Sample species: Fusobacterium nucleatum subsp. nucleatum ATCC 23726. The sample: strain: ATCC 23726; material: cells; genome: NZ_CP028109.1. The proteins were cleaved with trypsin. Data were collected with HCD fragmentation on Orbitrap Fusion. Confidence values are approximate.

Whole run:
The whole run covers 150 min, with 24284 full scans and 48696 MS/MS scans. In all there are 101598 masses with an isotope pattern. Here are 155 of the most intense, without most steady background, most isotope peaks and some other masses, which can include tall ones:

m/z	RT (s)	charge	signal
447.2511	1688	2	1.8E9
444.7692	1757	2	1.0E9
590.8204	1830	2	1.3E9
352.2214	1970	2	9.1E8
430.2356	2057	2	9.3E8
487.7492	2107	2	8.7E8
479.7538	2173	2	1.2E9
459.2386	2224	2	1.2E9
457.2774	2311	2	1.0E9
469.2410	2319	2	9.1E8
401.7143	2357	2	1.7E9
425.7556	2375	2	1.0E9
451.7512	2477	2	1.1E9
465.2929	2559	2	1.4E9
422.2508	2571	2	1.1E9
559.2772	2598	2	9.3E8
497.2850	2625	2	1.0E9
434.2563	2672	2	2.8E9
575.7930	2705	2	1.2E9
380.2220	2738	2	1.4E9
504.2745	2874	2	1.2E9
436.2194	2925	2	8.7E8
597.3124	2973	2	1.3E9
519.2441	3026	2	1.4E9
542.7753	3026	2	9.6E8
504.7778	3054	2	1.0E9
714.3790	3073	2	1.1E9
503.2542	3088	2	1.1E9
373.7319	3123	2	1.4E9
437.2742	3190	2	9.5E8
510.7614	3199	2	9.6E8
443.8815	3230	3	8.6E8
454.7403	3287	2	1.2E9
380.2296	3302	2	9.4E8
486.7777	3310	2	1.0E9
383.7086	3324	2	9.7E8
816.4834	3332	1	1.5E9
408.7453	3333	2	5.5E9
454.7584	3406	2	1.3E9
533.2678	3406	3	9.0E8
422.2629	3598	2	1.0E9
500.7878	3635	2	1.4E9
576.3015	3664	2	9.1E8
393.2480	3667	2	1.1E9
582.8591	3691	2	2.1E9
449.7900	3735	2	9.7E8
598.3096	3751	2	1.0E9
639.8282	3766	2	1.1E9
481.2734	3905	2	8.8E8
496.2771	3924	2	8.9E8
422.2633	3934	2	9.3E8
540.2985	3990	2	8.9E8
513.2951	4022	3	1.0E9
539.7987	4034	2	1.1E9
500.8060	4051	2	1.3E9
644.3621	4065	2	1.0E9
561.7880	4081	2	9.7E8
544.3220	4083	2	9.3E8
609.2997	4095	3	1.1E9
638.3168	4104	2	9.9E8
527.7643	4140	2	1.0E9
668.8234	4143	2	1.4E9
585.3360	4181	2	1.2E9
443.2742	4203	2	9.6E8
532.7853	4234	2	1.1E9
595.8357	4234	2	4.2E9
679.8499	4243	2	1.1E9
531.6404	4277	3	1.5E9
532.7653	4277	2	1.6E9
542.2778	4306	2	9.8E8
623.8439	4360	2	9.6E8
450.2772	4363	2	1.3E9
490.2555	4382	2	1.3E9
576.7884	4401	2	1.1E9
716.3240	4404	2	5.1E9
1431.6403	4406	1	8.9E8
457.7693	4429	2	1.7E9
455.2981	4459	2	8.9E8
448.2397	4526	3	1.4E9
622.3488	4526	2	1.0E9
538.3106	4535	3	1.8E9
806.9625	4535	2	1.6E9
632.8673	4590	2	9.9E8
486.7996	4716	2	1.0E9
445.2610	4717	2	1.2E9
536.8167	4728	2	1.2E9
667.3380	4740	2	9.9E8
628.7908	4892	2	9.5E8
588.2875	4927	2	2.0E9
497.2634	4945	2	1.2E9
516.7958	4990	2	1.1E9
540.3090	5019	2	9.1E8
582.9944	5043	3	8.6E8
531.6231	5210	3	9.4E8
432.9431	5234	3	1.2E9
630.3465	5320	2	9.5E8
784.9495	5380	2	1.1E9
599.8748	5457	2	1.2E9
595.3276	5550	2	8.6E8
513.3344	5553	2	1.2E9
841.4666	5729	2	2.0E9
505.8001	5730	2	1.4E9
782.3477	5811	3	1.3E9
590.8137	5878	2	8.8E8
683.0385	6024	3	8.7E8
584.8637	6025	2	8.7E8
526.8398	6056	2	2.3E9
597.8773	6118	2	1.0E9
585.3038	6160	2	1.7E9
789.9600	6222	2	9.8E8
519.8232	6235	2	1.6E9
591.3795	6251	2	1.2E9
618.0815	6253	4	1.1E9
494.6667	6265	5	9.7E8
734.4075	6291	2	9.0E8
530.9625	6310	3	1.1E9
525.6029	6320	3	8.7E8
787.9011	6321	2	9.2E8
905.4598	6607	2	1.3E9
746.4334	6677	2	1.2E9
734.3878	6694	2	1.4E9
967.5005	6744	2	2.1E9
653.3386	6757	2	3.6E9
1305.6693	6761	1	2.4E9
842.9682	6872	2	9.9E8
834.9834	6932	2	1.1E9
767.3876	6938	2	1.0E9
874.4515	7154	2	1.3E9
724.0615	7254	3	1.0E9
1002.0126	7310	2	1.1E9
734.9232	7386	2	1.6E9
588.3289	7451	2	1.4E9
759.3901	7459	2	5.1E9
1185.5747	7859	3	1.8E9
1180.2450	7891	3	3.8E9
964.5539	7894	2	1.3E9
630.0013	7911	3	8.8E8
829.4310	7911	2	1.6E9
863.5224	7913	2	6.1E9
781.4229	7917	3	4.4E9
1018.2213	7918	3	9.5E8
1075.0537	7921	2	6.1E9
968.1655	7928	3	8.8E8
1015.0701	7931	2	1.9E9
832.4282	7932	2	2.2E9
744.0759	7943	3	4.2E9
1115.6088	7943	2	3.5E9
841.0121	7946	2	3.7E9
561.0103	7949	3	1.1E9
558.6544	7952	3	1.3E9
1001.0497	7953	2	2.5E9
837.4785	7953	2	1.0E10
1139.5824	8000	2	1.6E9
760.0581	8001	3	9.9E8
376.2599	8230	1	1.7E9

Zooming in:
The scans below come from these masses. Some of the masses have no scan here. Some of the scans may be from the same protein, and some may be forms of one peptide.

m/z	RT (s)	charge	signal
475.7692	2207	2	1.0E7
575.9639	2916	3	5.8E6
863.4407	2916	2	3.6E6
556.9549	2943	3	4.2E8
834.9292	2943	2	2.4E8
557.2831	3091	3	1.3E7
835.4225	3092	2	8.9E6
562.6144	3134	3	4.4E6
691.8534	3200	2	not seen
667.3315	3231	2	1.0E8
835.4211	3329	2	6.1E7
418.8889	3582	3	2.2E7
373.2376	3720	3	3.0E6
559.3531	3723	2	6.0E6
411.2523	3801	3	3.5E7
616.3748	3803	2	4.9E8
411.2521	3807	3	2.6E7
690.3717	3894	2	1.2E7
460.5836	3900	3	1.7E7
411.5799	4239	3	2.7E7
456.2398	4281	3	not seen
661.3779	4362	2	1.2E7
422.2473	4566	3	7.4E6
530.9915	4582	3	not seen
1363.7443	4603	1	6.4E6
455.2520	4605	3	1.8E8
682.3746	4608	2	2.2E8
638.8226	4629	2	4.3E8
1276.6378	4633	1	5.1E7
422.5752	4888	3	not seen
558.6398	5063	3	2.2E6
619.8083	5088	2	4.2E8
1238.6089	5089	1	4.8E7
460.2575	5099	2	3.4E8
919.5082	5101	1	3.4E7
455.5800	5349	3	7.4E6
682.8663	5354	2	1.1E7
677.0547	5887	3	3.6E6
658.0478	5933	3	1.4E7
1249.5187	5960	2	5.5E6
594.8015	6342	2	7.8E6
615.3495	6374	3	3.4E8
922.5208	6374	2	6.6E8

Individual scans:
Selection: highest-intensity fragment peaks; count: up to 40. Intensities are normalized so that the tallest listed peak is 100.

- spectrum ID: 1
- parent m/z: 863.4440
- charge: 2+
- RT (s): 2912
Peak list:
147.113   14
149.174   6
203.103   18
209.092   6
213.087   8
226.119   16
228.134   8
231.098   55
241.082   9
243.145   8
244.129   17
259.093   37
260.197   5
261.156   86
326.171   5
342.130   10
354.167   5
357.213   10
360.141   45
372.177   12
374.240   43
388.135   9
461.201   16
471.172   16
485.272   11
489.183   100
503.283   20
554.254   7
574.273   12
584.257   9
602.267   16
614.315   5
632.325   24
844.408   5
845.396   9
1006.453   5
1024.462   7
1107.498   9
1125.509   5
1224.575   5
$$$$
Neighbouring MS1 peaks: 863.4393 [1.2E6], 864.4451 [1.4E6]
Candidate peptides:
  MAGQH(cam)GNATVTVQNLK (0.30)
  (cam)-MAGQHGNATVTVQNLK (0.05)
These differ only in where the modification sits.
From: Large ribosomal subunit protein uL3 (rplC, Q8RIF5), if the peptide is right
Peak annotations for the leading candidate: 147.113 y(1); 260.197 y(2); 374.240 y(3); 1024.462 b(10); 1125.509 b(11); 1224.575 b(12); 357.213 y(3)-NH3; 485.272 y(4)-NH3; 1006.453 b(10)-H2O; 1107.498 b(11)-H2O; 554.254 b(11)-H2O++

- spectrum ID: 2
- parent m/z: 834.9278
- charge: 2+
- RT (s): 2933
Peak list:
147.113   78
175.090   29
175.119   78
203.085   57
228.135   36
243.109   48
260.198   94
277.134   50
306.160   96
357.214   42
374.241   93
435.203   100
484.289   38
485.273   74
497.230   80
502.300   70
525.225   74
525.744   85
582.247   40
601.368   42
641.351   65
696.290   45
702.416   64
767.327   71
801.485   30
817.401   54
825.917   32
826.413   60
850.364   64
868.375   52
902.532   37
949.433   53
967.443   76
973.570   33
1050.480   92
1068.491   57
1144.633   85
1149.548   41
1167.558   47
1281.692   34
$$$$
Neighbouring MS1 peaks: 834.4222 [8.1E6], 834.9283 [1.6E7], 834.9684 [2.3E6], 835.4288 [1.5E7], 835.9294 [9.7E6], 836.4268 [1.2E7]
Candidate peptides:
  MAGQHGNATVTVQNLK (0.99)
From: Large ribosomal subunit protein uL3 (rplC, Q8RIF5)
Peak annotations: 147.113 y(1); 260.198 y(2); 374.241 y(3); 502.300 y(4); 601.368 y(5); 702.416 y(6); 801.485 y(7); 902.532 y(8); 973.570 y(9); 1144.633 y(11); 1281.692 y(12); 641.351 y(12)++; 203.085 b(2); 525.225 b(5); 582.247 b(6); 696.290 b(7); 767.327 b(8); 868.375 b(9); 967.443 b(10); 1068.491 b(11); 1167.558 b(12); 357.214 y(3)-NH3; 484.289 y(4)-H2O; 485.273 y(4)-NH3; 850.364 b(9)-H2O; 949.433 b(10)-H2O; 1050.480 b(11)-H2O; 525.744 b(11)-H2O++; 1149.548 b(12)-H2O; 175.090 a(2); 497.230 a(5); 825.917 precursor-H2O++; 826.413 precursor-NH3++; 228.135 int(VQ); 243.109 int(QN)

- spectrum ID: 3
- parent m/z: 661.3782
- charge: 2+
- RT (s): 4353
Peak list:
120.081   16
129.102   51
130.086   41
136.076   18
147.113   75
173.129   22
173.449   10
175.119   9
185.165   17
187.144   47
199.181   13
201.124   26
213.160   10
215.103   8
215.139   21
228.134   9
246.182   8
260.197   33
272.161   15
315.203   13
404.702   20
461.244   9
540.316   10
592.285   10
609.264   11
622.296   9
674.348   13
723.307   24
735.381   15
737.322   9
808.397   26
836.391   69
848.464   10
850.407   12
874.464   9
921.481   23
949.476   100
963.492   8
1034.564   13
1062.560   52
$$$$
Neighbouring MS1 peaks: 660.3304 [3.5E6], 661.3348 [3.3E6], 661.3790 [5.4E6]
Candidate peptides:
  VDAEH(cam)NLLLIK (0.70)
From: Large ribosomal subunit protein uL3 (rplC, Q8RIF5), if the peptide is right
Peak annotations: 147.113 y(1); 260.197 y(2); 215.103 b(2); 609.264 b(5); 723.307 b(6); 836.391 b(7); 949.476 b(8); 1062.560 b(9); 129.102 y(1)-H2O; 130.086 y(1)-NH3; 808.397 a(7); 921.481 a(8); 1034.564 a(9); 228.134 int(NL)

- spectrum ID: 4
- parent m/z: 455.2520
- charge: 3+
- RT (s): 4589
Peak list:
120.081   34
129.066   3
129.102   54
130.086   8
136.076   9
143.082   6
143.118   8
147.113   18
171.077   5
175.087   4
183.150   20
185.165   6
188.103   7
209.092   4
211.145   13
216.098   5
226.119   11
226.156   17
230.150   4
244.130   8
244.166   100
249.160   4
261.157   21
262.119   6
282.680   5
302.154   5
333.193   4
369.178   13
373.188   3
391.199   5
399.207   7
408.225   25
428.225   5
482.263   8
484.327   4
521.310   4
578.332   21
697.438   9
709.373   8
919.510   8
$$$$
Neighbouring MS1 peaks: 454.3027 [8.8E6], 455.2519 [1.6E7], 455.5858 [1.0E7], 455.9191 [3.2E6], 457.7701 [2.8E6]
Candidate peptides:
  NTTKPLMGIFNK (0.99)
From: Large ribosomal subunit protein uL3 (rplC, Q8RIF5)
Peak annotations: 147.113 y(1); 261.157 y(2); 408.225 y(3); 521.310 y(4); 578.332 y(5); 709.373 y(6); 919.510 y(8); 216.098 b(2); 129.102 y(1)-H2O; 130.086 y(1)-NH3; 244.130 y(2)-NH3; 391.199 y(3)-NH3; 188.103 a(2); 302.154 int(LMG); 399.207 int(PLMG); 120.081 imm F

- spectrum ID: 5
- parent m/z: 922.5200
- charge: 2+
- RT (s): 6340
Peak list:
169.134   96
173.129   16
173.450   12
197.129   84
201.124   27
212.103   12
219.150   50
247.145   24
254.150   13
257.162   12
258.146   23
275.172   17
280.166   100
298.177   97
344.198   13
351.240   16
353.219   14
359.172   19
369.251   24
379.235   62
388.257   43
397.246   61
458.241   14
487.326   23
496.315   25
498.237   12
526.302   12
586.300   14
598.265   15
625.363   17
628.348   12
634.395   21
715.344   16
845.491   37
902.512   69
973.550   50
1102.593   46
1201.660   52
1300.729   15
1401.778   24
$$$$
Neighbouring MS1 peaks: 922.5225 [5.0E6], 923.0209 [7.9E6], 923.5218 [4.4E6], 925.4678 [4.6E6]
Candidate peptides:
  FVPVTVVEAGPNFVLQK (0.99)
From: Large ribosomal subunit protein uL3 (rplC, Q8RIF5)
Peak annotations: 275.172 y(2); 388.257 y(3); 487.326 y(4); 634.395 y(5); 845.491 y(7); 902.512 y(8); 973.550 y(9); 1102.593 y(10); 1201.660 y(11); 1300.729 y(12); 1401.778 y(13); 247.145 b(2); 344.198 b(3); 257.162 y(2)-H2O; 258.146 y(2)-NH3; 526.302 b(5)-H2O; 219.150 a(2); 169.134 int(VP-CO); 173.129 int(VT-CO); 197.129 int(VP); 201.124 int(VT); 212.103 int(PN); 280.166 int(PVT-H2O); 298.177 int(PVT); 359.172 int(PNF); 397.246 int(VPVT); 458.241 int(PNFV); 496.315 int(PVTVV)

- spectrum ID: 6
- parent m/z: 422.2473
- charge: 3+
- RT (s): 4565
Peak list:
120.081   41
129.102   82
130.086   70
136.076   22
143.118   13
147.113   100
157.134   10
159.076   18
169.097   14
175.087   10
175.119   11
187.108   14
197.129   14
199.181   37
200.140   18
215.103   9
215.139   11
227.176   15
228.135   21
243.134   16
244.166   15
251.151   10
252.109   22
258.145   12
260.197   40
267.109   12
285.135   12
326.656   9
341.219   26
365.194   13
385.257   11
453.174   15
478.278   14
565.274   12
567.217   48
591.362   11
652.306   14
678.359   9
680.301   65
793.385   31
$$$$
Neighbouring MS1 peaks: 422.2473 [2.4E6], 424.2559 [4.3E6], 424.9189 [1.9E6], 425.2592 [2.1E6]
Candidate peptides:
  VDAEHNLLLIK (0.90)
From: Large ribosomal subunit protein uL3 (rplC, Q8RIF5)
Peak annotations: 147.113 y(1); 260.197 y(2); 215.103 b(2); 129.102 y(1)-H2O; 130.086 y(1)-NH3; 187.108 a(2); 258.145 a(3); 341.219 int(NLL); 365.194 int(HNL); 453.174 int(DAEH); 478.278 int(HNLL)

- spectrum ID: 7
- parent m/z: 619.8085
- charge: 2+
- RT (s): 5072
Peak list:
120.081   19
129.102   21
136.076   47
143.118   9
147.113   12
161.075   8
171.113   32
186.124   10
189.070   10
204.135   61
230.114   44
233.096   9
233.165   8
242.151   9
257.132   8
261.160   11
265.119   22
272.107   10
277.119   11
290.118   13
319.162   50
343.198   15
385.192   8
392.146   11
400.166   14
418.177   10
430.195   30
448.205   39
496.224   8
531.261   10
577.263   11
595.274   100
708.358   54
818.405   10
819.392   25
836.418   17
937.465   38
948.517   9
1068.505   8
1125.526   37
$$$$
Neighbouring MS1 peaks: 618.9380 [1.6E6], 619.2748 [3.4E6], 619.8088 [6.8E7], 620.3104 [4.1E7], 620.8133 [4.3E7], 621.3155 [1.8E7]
Candidate peptides:
  IGMTQIFEDGK (0.99)
From: Large ribosomal subunit protein uL3 (rplC, Q8RIF5)
Peak annotations: 147.113 y(1); 204.135 y(2); 319.162 y(3); 448.205 y(4); 595.274 y(5); 708.358 y(6); 836.418 y(7); 937.465 y(8); 1068.505 y(9); 1125.526 y(10); 171.113 b(2); 531.261 b(5); 129.102 y(1)-H2O; 186.124 y(2)-H2O; 430.195 y(4)-H2O; 577.263 y(5)-H2O; 818.405 y(7)-H2O; 819.392 y(7)-NH3; 385.192 b(4)-H2O; 143.118 a(2); 161.075 int(GM-CO); 189.070 int(GM); 230.114 int(TQ); 233.096 int(MT); 233.165 int(IF-CO); 242.151 int(QI); 261.160 int(IF); 272.107 int(GMT-H2O); 277.119 int(FE); 290.118 int(GMT); 343.198 int(TQI); 392.146 int(FED); 418.177 int(GMTQ); 120.081 imm F

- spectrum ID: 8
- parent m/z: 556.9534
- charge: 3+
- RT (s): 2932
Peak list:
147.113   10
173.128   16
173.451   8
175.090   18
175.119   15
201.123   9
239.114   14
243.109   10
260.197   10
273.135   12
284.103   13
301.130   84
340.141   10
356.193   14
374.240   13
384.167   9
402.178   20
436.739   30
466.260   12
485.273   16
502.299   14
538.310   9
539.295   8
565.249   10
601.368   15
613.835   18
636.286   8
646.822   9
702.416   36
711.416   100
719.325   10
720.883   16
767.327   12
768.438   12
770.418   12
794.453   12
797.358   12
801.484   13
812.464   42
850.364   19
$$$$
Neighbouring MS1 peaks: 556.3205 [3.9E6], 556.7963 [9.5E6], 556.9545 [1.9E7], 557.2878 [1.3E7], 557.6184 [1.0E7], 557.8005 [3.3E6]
The same neutral mass as scan 2, in a different charge state and at about the same time. Recurring here: scan 2's b(8), y(1), y(2), y(3), y(4), y(5), y(6) and y(7).
Candidate peptides:
  MAGQHGNATVTVQNLK (0.99)
From: Large ribosomal subunit protein uL3 (rplC, Q8RIF5)
Peak annotations: 147.113 y(1); 260.197 y(2); 374.240 y(3); 502.299 y(4); 601.368 y(5); 702.416 y(6); 801.484 y(7); 767.327 b(8); 384.167 b(8)++; 485.273 y(4)-NH3; 850.364 b(9)-H2O; 175.090 a(2); 243.109 int(GNA); 356.193 int(QNL)

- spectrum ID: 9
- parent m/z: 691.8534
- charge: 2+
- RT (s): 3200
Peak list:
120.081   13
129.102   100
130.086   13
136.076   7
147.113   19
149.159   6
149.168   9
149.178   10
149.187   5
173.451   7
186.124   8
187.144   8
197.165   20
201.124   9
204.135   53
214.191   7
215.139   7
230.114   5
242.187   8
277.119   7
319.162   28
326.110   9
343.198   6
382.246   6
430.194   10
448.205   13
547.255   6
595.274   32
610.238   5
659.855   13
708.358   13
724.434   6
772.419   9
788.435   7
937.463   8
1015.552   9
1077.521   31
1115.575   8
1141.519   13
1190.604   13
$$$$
Relative to scan 7, the neutral mass is about 144.09 Da heavier. The peaks in common include scan 7's y(1), y(2), y(3), y(4), y(5), y(6) and y(8).
Candidate peptides:
  KIGM(ox)TQIFEDGK (0.99)
From: Large ribosomal subunit protein uL3 (rplC, Q8RIF5)
Peak annotations: 147.113 y(1); 204.135 y(2); 319.162 y(3); 448.205 y(4); 595.274 y(5); 708.358 y(6); 937.463 y(8); 1141.519 y(10); 242.187 b(2); 788.435 b(7); 129.102 y(1)-H2O; 130.086 y(1)-NH3; 186.124 y(2)-H2O; 430.194 y(4)-H2O; 1077.521 y(10)-CH4SO; 1190.604 y(11)-CH4SO; 382.246 b(4)-CH4SO; 724.434 b(7)-CH4SO; 1115.575 b(10)-CH4SO; 214.191 a(2); 659.855 precursor-CH4SO++; 230.114 int(TQ); 277.119 int(FE); 343.198 int(TQI); 120.081 imm F

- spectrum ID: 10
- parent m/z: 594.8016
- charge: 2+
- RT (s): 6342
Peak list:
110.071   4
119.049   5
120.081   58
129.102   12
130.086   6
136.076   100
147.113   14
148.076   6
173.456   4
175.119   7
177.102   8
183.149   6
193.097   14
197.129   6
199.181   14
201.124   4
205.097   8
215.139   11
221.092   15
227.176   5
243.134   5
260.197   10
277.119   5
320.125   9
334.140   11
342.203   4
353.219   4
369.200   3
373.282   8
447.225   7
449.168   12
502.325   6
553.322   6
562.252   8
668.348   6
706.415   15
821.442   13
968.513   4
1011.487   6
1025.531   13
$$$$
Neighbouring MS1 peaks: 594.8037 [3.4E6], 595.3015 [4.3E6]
Candidate peptides:
  YGFDGFELIK (0.99)
From: AP endonuclease, family 2 (HMPREF0397_0109, D5RA74)
Peak annotations: 147.113 y(1); 260.197 y(2); 373.282 y(3); 502.325 y(4); 706.415 y(6); 821.442 y(7); 968.513 y(8); 1025.531 y(9); 221.092 b(2); 129.102 y(1)-H2O; 130.086 y(1)-NH3; 193.097 a(2); 177.102 int(GF-CO); 199.181 int(LI-CO); 205.097 int(GF); 215.139 int(EL-CO); 227.176 int(LI); 243.134 int(EL); 277.119 int(FE); 320.125 int(GFD); 334.140 int(GFE); 447.225 int(GFEL); 449.168 int(DGFE); 120.081 imm F; 136.076 imm Y

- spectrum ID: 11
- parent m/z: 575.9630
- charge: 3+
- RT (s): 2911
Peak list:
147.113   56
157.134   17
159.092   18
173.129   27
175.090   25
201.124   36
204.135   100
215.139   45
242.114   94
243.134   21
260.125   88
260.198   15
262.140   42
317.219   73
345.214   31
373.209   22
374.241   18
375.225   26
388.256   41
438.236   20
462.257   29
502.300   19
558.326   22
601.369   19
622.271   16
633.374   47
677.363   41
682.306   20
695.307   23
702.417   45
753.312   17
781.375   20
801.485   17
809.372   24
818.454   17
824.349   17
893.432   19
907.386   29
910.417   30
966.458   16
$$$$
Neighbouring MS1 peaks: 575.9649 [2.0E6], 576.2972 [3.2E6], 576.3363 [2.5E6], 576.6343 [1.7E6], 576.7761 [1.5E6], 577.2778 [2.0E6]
Candidate peptides:
  MAGQH(cam)GNATVTVQNLK (0.45)
  (cam)-MAGQHGNATVTVQNLK (0.25)
These differ only in where the modification sits.
From: Large ribosomal subunit protein uL3 (rplC, Q8RIF5), if the peptide is right
Peak annotations for the leading candidate: 147.113 y(1); 260.198 y(2); 374.241 y(3); 502.300 y(4); 601.369 y(5); 702.417 y(6); 801.485 y(7); 753.312 b(7); 824.349 b(8); 907.386 b(9)-H2O; 781.375 b(15)-H2O++; 175.090 a(2); 373.209 int(ATVT)

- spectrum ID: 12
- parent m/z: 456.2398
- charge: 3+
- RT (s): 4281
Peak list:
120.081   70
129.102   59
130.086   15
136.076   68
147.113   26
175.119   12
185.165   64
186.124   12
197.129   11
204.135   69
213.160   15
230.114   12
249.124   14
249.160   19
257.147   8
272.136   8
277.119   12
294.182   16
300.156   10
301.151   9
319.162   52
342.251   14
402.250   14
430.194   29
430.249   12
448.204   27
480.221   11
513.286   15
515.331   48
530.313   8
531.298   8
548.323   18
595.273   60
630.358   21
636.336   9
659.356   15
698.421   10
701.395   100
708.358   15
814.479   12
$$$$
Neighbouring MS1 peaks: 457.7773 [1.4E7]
Compared with scan 9, this peptide measures about 15.99 Da lighter. Recurring here: that scan's y(1), y(2), y(3), y(4), y(5) and y(6).
Candidate peptides:
  KIGMTQIFEDGK (0.99)
From: Large ribosomal subunit protein uL3 (rplC, Q8RIF5)
Peak annotations: 147.113 y(1); 204.135 y(2); 319.162 y(3); 448.204 y(4); 595.273 y(5); 708.358 y(6); 430.249 b(4); 531.298 b(5); 659.356 b(6); 129.102 y(1)-H2O; 130.086 y(1)-NH3; 186.124 y(2)-H2O; 301.151 y(3)-H2O; 430.194 y(4)-H2O; 513.286 b(5)-H2O; 257.147 b(5)-H2O++; 230.114 int(TQ); 249.124 int(FE-CO); 277.119 int(FE); 120.081 imm F

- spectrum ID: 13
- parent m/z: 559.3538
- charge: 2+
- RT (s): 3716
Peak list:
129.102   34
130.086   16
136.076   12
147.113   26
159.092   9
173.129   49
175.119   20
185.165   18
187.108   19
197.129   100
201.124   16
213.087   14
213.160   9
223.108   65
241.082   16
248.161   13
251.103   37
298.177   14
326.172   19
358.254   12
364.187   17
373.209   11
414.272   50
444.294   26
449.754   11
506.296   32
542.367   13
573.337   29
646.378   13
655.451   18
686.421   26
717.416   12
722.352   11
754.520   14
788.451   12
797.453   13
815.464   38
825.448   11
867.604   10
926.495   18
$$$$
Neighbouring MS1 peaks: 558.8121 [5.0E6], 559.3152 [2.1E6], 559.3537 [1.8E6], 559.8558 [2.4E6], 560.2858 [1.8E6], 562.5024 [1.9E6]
Candidate peptides:
  SYLVIKPAVK (0.99)
From: Large ribosomal subunit protein uL3 (rplC, Q8RIF5)
Peak annotations: 147.113 y(1); 414.272 y(4); 542.367 y(5); 655.451 y(6); 754.520 y(7); 867.604 y(8); 251.103 b(2); 364.187 b(3); 129.102 y(1)-H2O; 130.086 y(1)-NH3; 686.421 b(6)-H2O; 223.108 a(2); 136.076 imm Y

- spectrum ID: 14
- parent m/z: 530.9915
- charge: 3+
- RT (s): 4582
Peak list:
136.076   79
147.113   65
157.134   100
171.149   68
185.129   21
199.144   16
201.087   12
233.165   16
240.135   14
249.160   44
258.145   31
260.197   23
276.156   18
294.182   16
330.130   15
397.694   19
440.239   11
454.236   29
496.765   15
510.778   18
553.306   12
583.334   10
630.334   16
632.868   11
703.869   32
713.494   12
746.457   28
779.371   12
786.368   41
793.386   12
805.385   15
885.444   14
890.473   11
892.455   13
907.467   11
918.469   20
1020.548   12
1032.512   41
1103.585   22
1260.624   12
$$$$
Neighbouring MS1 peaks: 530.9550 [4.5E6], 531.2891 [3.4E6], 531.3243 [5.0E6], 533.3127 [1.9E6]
Candidate peptides:
  VVKVDAEHNLLLIK (0.99)
From: Large ribosomal subunit protein uL3 (rplC, Q8RIF5)
Peak annotations: 147.113 y(1); 260.197 y(2); 713.494 y(6); 583.334 y(10)++; 632.868 y(11)++; 746.457 y(13)++; 199.144 b(2); 496.765 b(9)++; 553.306 b(10)++; 171.149 a(2)

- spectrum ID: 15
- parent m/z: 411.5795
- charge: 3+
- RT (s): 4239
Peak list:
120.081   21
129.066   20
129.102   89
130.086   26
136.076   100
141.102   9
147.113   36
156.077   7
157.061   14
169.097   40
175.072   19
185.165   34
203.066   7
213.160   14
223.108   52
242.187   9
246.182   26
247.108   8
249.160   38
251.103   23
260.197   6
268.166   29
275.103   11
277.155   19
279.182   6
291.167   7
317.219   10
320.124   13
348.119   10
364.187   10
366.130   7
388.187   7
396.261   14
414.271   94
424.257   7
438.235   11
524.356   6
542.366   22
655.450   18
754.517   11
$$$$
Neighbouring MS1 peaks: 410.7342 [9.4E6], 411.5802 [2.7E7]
Relative to scan 13, the neutral mass is about 115.02 Da heavier. Shared peaks include that scan's y(1), y(4), y(5), y(6) and y(7). Shifted by that mass: scan 13's b(2) to 366.130 (b(3) here).
Candidate peptides:
  N(deam)SYLVIKPAVK (0.98)
From: Large ribosomal subunit protein uL3 (rplC, Q8RIF5)
Peak annotations: 147.113 y(1); 246.182 y(2); 317.219 y(3); 414.271 y(4); 542.366 y(5); 655.450 y(6); 754.517 y(7); 203.066 b(2); 366.130 b(3); 129.102 y(1)-H2O; 130.086 y(1)-NH3; 396.261 y(4)-H2O; 348.119 b(3)-H2O; 175.072 a(2); 141.102 int(PA-CO); 169.097 int(PA); 185.165 int(LV-CO); 213.160 int(LV); 223.108 int(SY-CO); 242.187 int(IK); 249.160 int(YL-CO); 251.103 int(SY); 268.166 int(PAV); 277.155 int(YL); 364.187 int(SYL); 136.076 imm Y

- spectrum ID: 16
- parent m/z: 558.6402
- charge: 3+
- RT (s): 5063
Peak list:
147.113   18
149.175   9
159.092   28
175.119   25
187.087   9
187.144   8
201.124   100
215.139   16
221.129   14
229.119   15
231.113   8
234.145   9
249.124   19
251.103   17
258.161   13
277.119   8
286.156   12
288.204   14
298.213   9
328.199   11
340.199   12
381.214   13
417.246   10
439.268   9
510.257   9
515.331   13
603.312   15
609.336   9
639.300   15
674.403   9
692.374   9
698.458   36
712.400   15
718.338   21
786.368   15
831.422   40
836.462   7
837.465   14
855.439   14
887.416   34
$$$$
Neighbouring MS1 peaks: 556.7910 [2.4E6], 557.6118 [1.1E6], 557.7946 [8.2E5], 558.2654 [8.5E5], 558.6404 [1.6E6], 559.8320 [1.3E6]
Candidate peptides:
  LGGSIGMSSWPGK(cam)VLK (0.35)
From: Large ribosomal subunit protein uL3 (rplC, Q8RIF5), if the peptide is right
Peak annotations: 147.113 y(1); 698.458 y(6); 159.092 imm W

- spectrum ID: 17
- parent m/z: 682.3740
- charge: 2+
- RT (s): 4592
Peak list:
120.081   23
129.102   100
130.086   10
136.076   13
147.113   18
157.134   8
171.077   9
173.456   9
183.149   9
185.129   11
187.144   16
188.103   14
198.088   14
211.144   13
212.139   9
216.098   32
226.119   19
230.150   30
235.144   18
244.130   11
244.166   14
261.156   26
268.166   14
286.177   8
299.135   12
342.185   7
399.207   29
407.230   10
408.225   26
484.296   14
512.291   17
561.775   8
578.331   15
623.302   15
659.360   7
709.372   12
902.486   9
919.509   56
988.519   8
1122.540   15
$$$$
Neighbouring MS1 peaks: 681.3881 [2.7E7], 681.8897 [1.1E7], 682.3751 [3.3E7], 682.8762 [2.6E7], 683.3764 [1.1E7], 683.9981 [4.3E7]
Same neutral mass as scan 4, in a different charge state and at about the same time. Shared peaks include that scan's b(2), y(1), y(2), y(3), y(5), y(6) and y(8).
Candidate peptides:
  NTTKPLMGIFNK (0.99)
From: Large ribosomal subunit protein uL3 (rplC, Q8RIF5)
Peak annotations: 147.113 y(1); 261.156 y(2); 408.225 y(3); 578.331 y(5); 709.372 y(6); 919.509 y(8); 216.098 b(2); 129.102 y(1)-H2O; 130.086 y(1)-NH3; 244.130 y(2)-NH3; 902.486 y(8)-NH3; 198.088 b(2)-H2O; 299.135 b(3)-H2O; 188.103 a(2); 342.185 int(PLM); 399.207 int(PLMG); 512.291 int(PLMGI); 659.360 int(PLMGIF); 120.081 imm F

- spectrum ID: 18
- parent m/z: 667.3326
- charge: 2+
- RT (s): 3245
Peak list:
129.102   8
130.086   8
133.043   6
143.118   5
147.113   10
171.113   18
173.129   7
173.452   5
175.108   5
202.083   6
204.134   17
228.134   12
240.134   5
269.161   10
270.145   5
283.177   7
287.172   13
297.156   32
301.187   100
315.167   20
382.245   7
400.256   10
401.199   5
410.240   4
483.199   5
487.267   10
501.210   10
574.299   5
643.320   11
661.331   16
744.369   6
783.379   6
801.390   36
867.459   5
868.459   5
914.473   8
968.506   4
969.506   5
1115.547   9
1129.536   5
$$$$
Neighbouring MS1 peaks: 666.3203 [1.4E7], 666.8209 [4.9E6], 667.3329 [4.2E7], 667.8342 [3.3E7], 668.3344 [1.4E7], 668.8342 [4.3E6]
Candidate peptides:
  LGGSIGM(cam)SSWPGK (0.60)
From: Large ribosomal subunit protein uL3 (rplC, Q8RIF5), if the peptide is right
Peak annotations: 147.113 y(1); 204.134 y(2); 301.187 y(3); 487.267 y(4); 574.299 y(5); 661.331 y(6); 171.113 b(2); 228.134 b(3); 315.167 b(4); 129.102 y(1)-H2O; 130.086 y(1)-NH3; 283.177 y(3)-H2O; 643.320 y(6)-H2O; 297.156 b(4)-H2O; 410.240 b(5)-H2O; 143.118 a(2); 287.172 a(4); 202.083 int(GGS)

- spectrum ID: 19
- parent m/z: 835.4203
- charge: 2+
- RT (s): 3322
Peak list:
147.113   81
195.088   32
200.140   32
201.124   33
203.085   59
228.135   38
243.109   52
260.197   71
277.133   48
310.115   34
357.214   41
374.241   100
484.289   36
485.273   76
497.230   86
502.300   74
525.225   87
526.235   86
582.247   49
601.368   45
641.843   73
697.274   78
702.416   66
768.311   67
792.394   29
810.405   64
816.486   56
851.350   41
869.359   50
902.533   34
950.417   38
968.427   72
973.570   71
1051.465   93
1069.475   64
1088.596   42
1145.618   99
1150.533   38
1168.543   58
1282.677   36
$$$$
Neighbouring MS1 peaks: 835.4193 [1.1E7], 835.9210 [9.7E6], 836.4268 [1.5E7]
Relative to scan 2, the neutral mass is about 0.98 Da heavier. Shared peaks include that scan's y(1), y(2), y(3), y(4), y(5), y(6), y(8) and y(9). Shifted by that mass: scan 2's b(7) to 697.274, b(8) to 768.311, b(9) to 869.359, b(10) to 968.427, b(11) to 1069.475.
Candidate peptides:
  MAGQHGN(deam)ATVTVQNLK (0.99)
From: Large ribosomal subunit protein uL3 (rplC, Q8RIF5)
Peak annotations: 147.113 y(1); 260.197 y(2); 374.241 y(3); 502.300 y(4); 601.368 y(5); 702.416 y(6); 902.533 y(8); 973.570 y(9); 1088.596 y(10); 1145.618 y(11); 1282.677 y(12); 641.843 y(12)++; 203.085 b(2); 525.225 b(5); 582.247 b(6); 697.274 b(7); 768.311 b(8); 869.359 b(9); 968.427 b(10); 1069.475 b(11); 1168.543 b(12); 357.214 y(3)-NH3; 484.289 y(4)-H2O; 485.273 y(4)-NH3; 851.350 b(9)-H2O; 950.417 b(10)-H2O; 1051.465 b(11)-H2O; 526.235 b(11)-H2O++; 1150.533 b(12)-H2O; 497.230 a(5); 195.088 int(HG); 200.140 int(VQ-CO); 201.124 int(TV); 228.135 int(VQ); 243.109 int(QN); 310.115 int(HGN(deam))

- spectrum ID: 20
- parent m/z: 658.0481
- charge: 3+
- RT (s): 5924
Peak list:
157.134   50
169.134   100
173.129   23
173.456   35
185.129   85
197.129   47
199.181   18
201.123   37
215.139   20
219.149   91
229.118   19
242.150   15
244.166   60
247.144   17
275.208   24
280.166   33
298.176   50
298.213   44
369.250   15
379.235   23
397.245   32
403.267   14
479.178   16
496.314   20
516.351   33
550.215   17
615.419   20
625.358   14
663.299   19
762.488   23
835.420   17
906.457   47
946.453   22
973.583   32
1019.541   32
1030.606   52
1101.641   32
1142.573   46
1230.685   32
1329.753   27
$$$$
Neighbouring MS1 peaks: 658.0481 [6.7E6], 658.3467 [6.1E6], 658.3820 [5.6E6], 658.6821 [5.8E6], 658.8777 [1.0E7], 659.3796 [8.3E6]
Against scan 5, the neutral mass is about 128.10 Da heavier. Shared peaks include scan 5's b(2). Moved by the same mass: that scan's y(2) to 403.267 (y(3) here), y(3) to 516.351 (y(4) here), y(4) to 615.419 (y(5) here), y(5) to 762.488 (y(6) here), y(7) to 973.583 (y(8) here).
Candidate peptides:
  FVPVTVVEAGPNFVLQKK (0.99)
From: Large ribosomal subunit protein uL3 (rplC, Q8RIF5)
Peak annotations: 275.208 y(2); 403.267 y(3); 516.351 y(4); 615.419 y(5); 762.488 y(6); 973.583 y(8); 1030.606 y(9); 1101.641 y(10); 1230.685 y(11); 1329.753 y(12); 247.144 b(2); 219.149 a(2); 280.166 int(PVT-H2O); 298.176 int(PVT); 397.245 int(VPVT); 496.314 int(PVTVV); 625.358 int(PVTVVE)

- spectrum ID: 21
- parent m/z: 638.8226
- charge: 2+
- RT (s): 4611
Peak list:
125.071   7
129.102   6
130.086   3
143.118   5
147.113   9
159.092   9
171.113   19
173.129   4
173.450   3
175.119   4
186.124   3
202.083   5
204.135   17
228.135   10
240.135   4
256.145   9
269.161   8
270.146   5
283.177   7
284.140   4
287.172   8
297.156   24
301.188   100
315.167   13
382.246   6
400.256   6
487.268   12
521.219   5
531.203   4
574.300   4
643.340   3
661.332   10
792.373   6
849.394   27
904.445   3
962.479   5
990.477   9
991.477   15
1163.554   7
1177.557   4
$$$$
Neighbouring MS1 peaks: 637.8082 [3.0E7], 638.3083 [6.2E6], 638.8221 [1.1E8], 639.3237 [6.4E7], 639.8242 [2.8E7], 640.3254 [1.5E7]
Candidate peptides:
  LGGSIGMSSWPGK (0.99)
From: Large ribosomal subunit protein uL3 (rplC, Q8RIF5)
Peak annotations: 147.113 y(1); 204.135 y(2); 301.188 y(3); 487.268 y(4); 574.300 y(5); 661.332 y(6); 792.373 y(7); 849.394 y(8); 962.479 y(9); 1163.554 y(12); 171.113 b(2); 228.135 b(3); 315.167 b(4); 129.102 y(1)-H2O; 130.086 y(1)-NH3; 186.124 y(2)-H2O; 283.177 y(3)-H2O; 297.156 b(4)-H2O; 143.118 a(2); 287.172 a(4); 202.083 int(GGS); 256.145 int(WP-CO); 284.140 int(WP); 159.092 imm W

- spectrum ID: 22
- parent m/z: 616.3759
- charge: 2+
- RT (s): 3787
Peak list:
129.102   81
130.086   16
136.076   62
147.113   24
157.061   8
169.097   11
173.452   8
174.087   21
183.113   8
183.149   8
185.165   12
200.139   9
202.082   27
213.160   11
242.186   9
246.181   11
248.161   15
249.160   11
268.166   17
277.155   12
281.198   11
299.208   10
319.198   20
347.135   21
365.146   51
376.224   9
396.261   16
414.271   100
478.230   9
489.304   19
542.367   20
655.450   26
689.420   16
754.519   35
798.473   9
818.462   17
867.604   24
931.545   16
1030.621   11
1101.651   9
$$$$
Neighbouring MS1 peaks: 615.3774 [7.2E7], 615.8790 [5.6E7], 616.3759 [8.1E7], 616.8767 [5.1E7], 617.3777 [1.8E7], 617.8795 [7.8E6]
Against scan 15, the neutral mass is about 0.98 Da lighter. Recurring here: that scan's y(1), y(2), y(4), y(5), y(6) and y(7). Moved by the same mass: scan 15's b(2) to 202.082, b(3) to 365.146.
Candidate peptides:
  NSYLVIKPAVK (0.99)
From: Large ribosomal subunit protein uL3 (rplC, Q8RIF5)
Peak annotations: 147.113 y(1); 246.181 y(2); 414.271 y(4); 542.367 y(5); 655.450 y(6); 754.519 y(7); 867.604 y(8); 202.082 b(2); 365.146 b(3); 478.230 b(4); 129.102 y(1)-H2O; 130.086 y(1)-NH3; 396.261 y(4)-H2O; 347.135 b(3)-H2O; 174.087 a(2); 169.097 int(PA); 185.165 int(LV-CO); 213.160 int(LV); 242.186 int(IK); 249.160 int(YL-CO); 268.166 int(PAV); 277.155 int(YL); 376.224 int(YLV); 136.076 imm Y
Probable second peptide in the scan: KAVIESIGIATK, charge 2, m/z 615.38; its peaks: 200.139 b(2); 248.161 y(2); 299.208 b(3); 319.198 y(3); 489.304 y(5); 689.420 y(7); 798.473 b(8); 818.462 y(8); 931.545 y(9); 1030.621 y(10); 1101.651 y(11)

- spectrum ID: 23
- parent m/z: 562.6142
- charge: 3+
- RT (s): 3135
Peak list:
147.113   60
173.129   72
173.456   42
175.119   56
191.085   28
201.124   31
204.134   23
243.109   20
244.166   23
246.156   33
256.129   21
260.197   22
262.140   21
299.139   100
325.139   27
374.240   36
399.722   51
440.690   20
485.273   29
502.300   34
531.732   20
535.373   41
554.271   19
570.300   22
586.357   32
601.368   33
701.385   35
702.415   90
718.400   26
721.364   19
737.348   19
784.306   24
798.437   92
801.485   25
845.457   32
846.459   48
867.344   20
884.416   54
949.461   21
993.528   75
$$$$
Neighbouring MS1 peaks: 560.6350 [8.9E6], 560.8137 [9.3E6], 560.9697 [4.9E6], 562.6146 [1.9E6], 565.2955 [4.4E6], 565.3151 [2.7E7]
Compared with scan 19, the neutral mass is about 15.99 Da heavier. The peaks in common include scan 19's y(1), y(2), y(3), y(4), y(5) and y(6). Shifted by that mass: that scan's b(8) to 784.306.
Candidate peptides:
  M(ox)AGQHGN(deam)ATVTVQNLK (0.80)
  M(ox)AGQ(deam)HGNATVTVQNLK (0.10)
These differ only in where the modification sits.
From: Large ribosomal subunit protein uL3 (rplC, Q8RIF5)
Peak annotations for the leading candidate: 147.113 y(1); 260.197 y(2); 374.240 y(3); 502.300 y(4); 601.368 y(5); 702.415 y(6); 801.485 y(7); 784.306 b(8); 485.273 y(4)-NH3; 867.344 b(9)-H2O; 191.085 a(2)

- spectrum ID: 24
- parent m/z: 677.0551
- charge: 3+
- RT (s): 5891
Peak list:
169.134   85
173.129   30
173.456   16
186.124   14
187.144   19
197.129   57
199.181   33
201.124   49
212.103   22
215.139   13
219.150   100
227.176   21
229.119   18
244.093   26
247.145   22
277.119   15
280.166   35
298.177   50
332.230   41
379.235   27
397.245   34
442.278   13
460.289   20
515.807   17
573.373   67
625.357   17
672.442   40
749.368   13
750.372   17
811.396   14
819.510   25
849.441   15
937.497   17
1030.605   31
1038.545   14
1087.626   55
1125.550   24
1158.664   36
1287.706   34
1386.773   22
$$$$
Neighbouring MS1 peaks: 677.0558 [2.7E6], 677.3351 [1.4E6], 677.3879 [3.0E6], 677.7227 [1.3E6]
Relative to scan 20, this peptide measures about 57.02 Da heavier. The peaks in common include that scan's b(2). Moved by the same mass: that scan's y(2) to 332.230, y(3) to 460.289, y(4) to 573.373, y(5) to 672.442, y(6) to 819.510.
Candidate peptides:
  FVPVTVVEAGPNFVLQK(cam)K (0.55)
  FVPVTVVEAGPNFVLQKK(cam) (0.20)
These differ only in where the modification sits.
From: Large ribosomal subunit protein uL3 (rplC, Q8RIF5), if the peptide is right
Peak annotations for the leading candidate: 332.230 y(2); 460.289 y(3); 573.373 y(4); 672.442 y(5); 819.510 y(6); 1030.605 y(8); 515.807 y(8)++; 1087.626 y(9); 1158.664 y(10); 1287.706 y(11); 1386.773 y(12); 247.145 b(2); 442.278 y(3)-H2O; 219.150 a(2); 169.134 int(VP-CO); 173.129 int(VT-CO); 197.129 int(VP); 201.124 int(VT); 212.103 int(PN); 229.119 int(VE); 280.166 int(PVT-H2O); 298.177 int(PVT); 397.245 int(VPVT); 625.357 int(PVTVVE)

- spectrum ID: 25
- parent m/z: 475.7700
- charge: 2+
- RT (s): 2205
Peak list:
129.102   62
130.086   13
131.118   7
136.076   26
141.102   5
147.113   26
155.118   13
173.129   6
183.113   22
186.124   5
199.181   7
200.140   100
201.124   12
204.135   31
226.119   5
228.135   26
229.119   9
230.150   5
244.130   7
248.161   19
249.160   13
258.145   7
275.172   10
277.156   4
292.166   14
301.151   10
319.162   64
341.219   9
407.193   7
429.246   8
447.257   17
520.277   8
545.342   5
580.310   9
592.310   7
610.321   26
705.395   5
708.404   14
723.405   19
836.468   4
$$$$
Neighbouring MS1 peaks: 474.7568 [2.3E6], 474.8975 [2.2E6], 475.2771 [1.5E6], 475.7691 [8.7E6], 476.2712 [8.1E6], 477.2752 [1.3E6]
Candidate peptides: no confident match

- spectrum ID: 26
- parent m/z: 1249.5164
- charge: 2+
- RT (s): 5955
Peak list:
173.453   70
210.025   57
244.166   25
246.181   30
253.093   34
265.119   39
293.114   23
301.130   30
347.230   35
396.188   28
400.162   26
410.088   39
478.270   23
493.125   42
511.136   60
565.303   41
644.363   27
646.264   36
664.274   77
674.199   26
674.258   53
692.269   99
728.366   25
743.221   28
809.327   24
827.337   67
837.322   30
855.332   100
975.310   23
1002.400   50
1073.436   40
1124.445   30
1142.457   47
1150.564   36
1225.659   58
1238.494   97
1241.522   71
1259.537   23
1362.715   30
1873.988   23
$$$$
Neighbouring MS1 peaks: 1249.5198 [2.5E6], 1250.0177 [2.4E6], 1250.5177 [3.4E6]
Candidate peptides: no peptide assigned

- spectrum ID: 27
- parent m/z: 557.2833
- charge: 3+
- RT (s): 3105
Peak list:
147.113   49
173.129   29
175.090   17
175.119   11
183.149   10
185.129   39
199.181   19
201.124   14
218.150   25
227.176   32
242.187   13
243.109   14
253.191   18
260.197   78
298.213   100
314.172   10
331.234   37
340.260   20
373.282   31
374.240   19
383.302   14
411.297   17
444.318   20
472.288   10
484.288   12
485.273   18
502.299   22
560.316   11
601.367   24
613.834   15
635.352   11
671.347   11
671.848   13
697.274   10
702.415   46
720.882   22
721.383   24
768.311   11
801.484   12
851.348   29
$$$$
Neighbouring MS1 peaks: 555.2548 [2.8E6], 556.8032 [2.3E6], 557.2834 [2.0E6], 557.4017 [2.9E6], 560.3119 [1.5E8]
Same neutral mass as scan 19, in a different charge state, but 4 min earlier. The peaks in common include that scan's b(7), b(8), y(1), y(2), y(3), y(4), y(5) and y(6).
Candidate peptides:
  MAGQHGN(deam)ATVTVQNLK (0.85)
  MAGQ(deam)HGNATVTVQNLK (0.05)
These differ only in where the modification sits.
From: Large ribosomal subunit protein uL3 (rplC, Q8RIF5)
Peak annotations for the leading candidate: 147.113 y(1); 260.197 y(2); 374.240 y(3); 502.299 y(4); 601.367 y(5); 702.415 y(6); 801.484 y(7); 697.274 b(7); 768.311 b(8); 242.187 y(2)-H2O; 484.288 y(4)-H2O; 485.273 y(4)-NH3; 851.348 b(9)-H2O; 175.090 a(2)

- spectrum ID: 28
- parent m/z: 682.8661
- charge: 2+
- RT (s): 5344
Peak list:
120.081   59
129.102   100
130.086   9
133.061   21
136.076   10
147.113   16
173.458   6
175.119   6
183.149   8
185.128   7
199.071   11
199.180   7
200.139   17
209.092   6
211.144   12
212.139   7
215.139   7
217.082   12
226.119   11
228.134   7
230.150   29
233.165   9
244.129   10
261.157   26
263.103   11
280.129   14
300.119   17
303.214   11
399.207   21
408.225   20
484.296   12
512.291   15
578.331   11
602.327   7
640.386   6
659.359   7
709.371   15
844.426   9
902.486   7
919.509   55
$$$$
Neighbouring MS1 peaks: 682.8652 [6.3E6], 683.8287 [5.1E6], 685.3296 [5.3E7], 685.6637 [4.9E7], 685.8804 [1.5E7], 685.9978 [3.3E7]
Relative to scan 4, this peptide measures about 0.98 Da heavier. The peaks in common include that scan's y(1), y(2), y(3), y(5), y(6) and y(8). Shifted by that mass: scan 4's b(2) to 217.082.
Candidate peptides:
  N(deam)TTKPLMGIFNK (0.98)
From: Large ribosomal subunit protein uL3 (rplC, Q8RIF5)
Peak annotations: 147.113 y(1); 261.157 y(2); 408.225 y(3); 578.331 y(5); 709.371 y(6); 919.509 y(8); 217.082 b(2); 844.426 b(8); 129.102 y(1)-H2O; 130.086 y(1)-NH3; 244.129 y(2)-NH3; 902.486 y(8)-NH3; 199.071 b(2)-H2O; 300.119 b(3)-H2O; 183.149 int(PL-CO); 211.144 int(PL); 212.139 int(TK-H2O); 230.150 int(TK); 399.207 int(PLMG); 512.291 int(PLMGI); 659.359 int(PLMGIF); 120.081 imm F

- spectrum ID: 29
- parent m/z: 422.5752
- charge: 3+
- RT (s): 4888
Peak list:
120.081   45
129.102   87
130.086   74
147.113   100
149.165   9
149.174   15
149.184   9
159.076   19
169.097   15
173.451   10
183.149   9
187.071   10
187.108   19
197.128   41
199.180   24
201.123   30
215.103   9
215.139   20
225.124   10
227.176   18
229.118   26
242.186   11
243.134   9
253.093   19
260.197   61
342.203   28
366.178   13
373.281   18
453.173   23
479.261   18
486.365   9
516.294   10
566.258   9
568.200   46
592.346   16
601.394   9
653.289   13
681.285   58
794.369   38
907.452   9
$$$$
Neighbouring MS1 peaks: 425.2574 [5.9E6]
Compared with scan 6, this peptide measures about 0.98 Da heavier. Recurring here: that scan's b(2), y(1) and y(2).
Candidate peptides:
  VDAEHN(deam)LLLIK (0.90)
From: Large ribosomal subunit protein uL3 (rplC, Q8RIF5)
Peak annotations: 147.113 y(1); 260.197 y(2); 373.281 y(3); 486.365 y(4); 215.103 b(2); 129.102 y(1)-H2O; 130.086 y(1)-NH3; 242.186 y(2)-H2O; 187.108 a(2); 342.203 int(N(deam)LL); 366.178 int(HN(deam)L); 453.173 int(DAEH); 479.261 int(HN(deam)LL)

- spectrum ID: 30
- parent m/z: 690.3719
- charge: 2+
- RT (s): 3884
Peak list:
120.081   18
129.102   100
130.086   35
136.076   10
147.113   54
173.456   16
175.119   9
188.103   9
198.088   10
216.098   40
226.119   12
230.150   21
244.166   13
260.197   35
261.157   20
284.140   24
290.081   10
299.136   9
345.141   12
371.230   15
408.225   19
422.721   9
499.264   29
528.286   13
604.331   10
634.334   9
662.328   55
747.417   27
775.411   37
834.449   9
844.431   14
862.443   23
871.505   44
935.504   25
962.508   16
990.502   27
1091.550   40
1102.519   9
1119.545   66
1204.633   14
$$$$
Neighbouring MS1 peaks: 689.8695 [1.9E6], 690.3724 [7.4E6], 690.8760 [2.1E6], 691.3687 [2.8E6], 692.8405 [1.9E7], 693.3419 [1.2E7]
Against scan 4, this peptide measures about 16.00 Da heavier. Shared peaks include scan 4's b(2), y(1), y(2) and y(3). Moved by the same mass: scan 4's y(8) to 935.504.
Candidate peptides:
  NTTKPLM(ox)GIFNK (0.90)
From: Large ribosomal subunit protein uL3 (rplC, Q8RIF5)
Peak annotations: 147.113 y(1); 261.157 y(2); 408.225 y(3); 935.504 y(8); 216.098 b(2); 129.102 y(1)-H2O; 130.086 y(1)-NH3; 871.505 y(8)-CH4SO; 198.088 b(2)-H2O; 299.136 b(3)-H2O; 188.103 a(2); 528.286 int(PLM(ox)GI); 120.081 imm F
Probable second peptide in the scan: RGGVEYISQELK, charge 2, m/z 689.87; its peaks: 260.197 y(2); 499.264 b(5); 604.331 y(5); 662.328 b(6); 775.411 b(7); 862.443 b(8); 990.502 b(9); 1119.545 b(10)

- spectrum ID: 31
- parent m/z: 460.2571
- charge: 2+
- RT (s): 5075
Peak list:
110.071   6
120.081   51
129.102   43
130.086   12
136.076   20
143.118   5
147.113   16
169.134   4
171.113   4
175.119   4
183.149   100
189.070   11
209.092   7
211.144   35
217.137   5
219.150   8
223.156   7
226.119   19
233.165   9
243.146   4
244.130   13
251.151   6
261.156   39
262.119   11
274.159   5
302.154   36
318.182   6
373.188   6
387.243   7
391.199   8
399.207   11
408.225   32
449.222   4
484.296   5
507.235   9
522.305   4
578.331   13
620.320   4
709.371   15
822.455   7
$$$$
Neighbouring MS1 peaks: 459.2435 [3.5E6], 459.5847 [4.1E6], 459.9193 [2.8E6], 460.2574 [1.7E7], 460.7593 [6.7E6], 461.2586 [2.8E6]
Relative to scan 17, this peptide measures about 444.23 Da lighter. Shared peaks include scan 17's y(1), y(2), y(3), y(5) and y(6).
Candidate peptides:
  PLMGIFNK (0.99)
From: Large ribosomal subunit protein uL3 (rplC, Q8RIF5)
Peak annotations: 147.113 y(1); 261.156 y(2); 408.225 y(3); 578.331 y(5); 709.371 y(6); 822.455 y(7); 211.144 b(2); 399.207 b(4); 129.102 y(1)-H2O; 130.086 y(1)-NH3; 243.146 y(2)-H2O; 244.130 y(2)-NH3; 391.199 y(3)-NH3; 183.149 a(2); 143.118 int(GI-CO); 171.113 int(GI); 189.070 int(MG); 262.119 int(FN); 302.154 int(LMG); 318.182 int(GIF); 449.222 int(MGIF); 120.081 imm F

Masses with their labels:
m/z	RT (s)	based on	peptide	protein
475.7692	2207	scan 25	no label	-
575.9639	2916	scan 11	MAGQH(cam)GNATVTVQNLK (only a guess)	rplC, if the peptide is right
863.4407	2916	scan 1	MAGQH(cam)GNATVTVQNLK (only a guess)	rplC, if the peptide is right
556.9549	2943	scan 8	MAGQHGNATVTVQNLK	rplC
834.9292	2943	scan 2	MAGQHGNATVTVQNLK	rplC
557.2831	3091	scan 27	MAGQHGN(deam)ATVTVQNLK (site uncertain)	rplC
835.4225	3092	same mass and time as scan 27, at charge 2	MAGQHGN(deam)ATVTVQNLK (site uncertain)	rplC
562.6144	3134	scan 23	M(ox)AGQHGN(deam)ATVTVQNLK (site uncertain)	rplC
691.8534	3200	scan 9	KIGM(ox)TQIFEDGK	rplC
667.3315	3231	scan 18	LGGSIGM(cam)SSWPGK (uncertain)	rplC, if the peptide is right
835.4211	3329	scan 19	MAGQHGN(deam)ATVTVQNLK	rplC
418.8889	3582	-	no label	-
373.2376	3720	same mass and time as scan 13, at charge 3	SYLVIKPAVK	rplC
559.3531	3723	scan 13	SYLVIKPAVK	rplC
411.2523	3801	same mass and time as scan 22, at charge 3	NSYLVIKPAVK	rplC
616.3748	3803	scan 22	NSYLVIKPAVK	rplC
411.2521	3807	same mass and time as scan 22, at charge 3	NSYLVIKPAVK	rplC
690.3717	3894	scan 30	NTTKPLM(ox)GIFNK	rplC
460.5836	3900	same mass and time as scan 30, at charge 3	NTTKPLM(ox)GIFNK	rplC
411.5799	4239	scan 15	N(deam)SYLVIKPAVK	rplC
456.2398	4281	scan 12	KIGMTQIFEDGK	rplC
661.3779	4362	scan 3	VDAEH(cam)NLLLIK (uncertain)	rplC, if the peptide is right
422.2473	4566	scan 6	VDAEHNLLLIK	rplC
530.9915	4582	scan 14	VVKVDAEHNLLLIK	rplC
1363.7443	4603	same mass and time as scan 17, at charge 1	NTTKPLMGIFNK	rplC
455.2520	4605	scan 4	NTTKPLMGIFNK	rplC
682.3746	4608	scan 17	NTTKPLMGIFNK	rplC
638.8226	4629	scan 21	LGGSIGMSSWPGK	rplC
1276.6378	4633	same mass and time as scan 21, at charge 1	LGGSIGMSSWPGK	rplC
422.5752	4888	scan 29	VDAEHN(deam)LLLIK	rplC
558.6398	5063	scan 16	LGGSIGMSSWPGK(cam)VLK (only a guess)	rplC, if the peptide is right
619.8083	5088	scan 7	IGMTQIFEDGK	rplC
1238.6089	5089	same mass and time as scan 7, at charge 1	IGMTQIFEDGK	rplC
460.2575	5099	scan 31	PLMGIFNK	rplC
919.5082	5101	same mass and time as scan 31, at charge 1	PLMGIFNK	rplC
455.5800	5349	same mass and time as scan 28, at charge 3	N(deam)TTKPLMGIFNK	rplC
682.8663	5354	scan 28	N(deam)TTKPLMGIFNK	rplC
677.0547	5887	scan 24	FVPVTVVEAGPNFVLQK(cam)K (uncertain)	rplC, if the peptide is right
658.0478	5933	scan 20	FVPVTVVEAGPNFVLQKK	rplC
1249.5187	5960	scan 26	no label	-
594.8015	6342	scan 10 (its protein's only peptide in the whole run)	YGFDGFELIK	AP endonuclease, family 2 (D5RA74) (rests on one peptide)
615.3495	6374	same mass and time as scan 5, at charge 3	FVPVTVVEAGPNFVLQK	rplC
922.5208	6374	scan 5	FVPVTVVEAGPNFVLQK	rplC

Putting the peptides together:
- Scans 2, 4, 5, 6, 7, 8, 9, 12, 13, 14, 15, 17, 19, 20, 21, 22, 23, 27, 28, 29, 30 and 31: 12 peptides of Large ribosomal subunit protein uL3 (rplC, Q8RIF5). These scans cover residues 8-37, 58-69, 141-153, 160-189 and 197-207 of its 211 residues. Scans 1, 3, 11, 16, 18 and 24 may belong here too.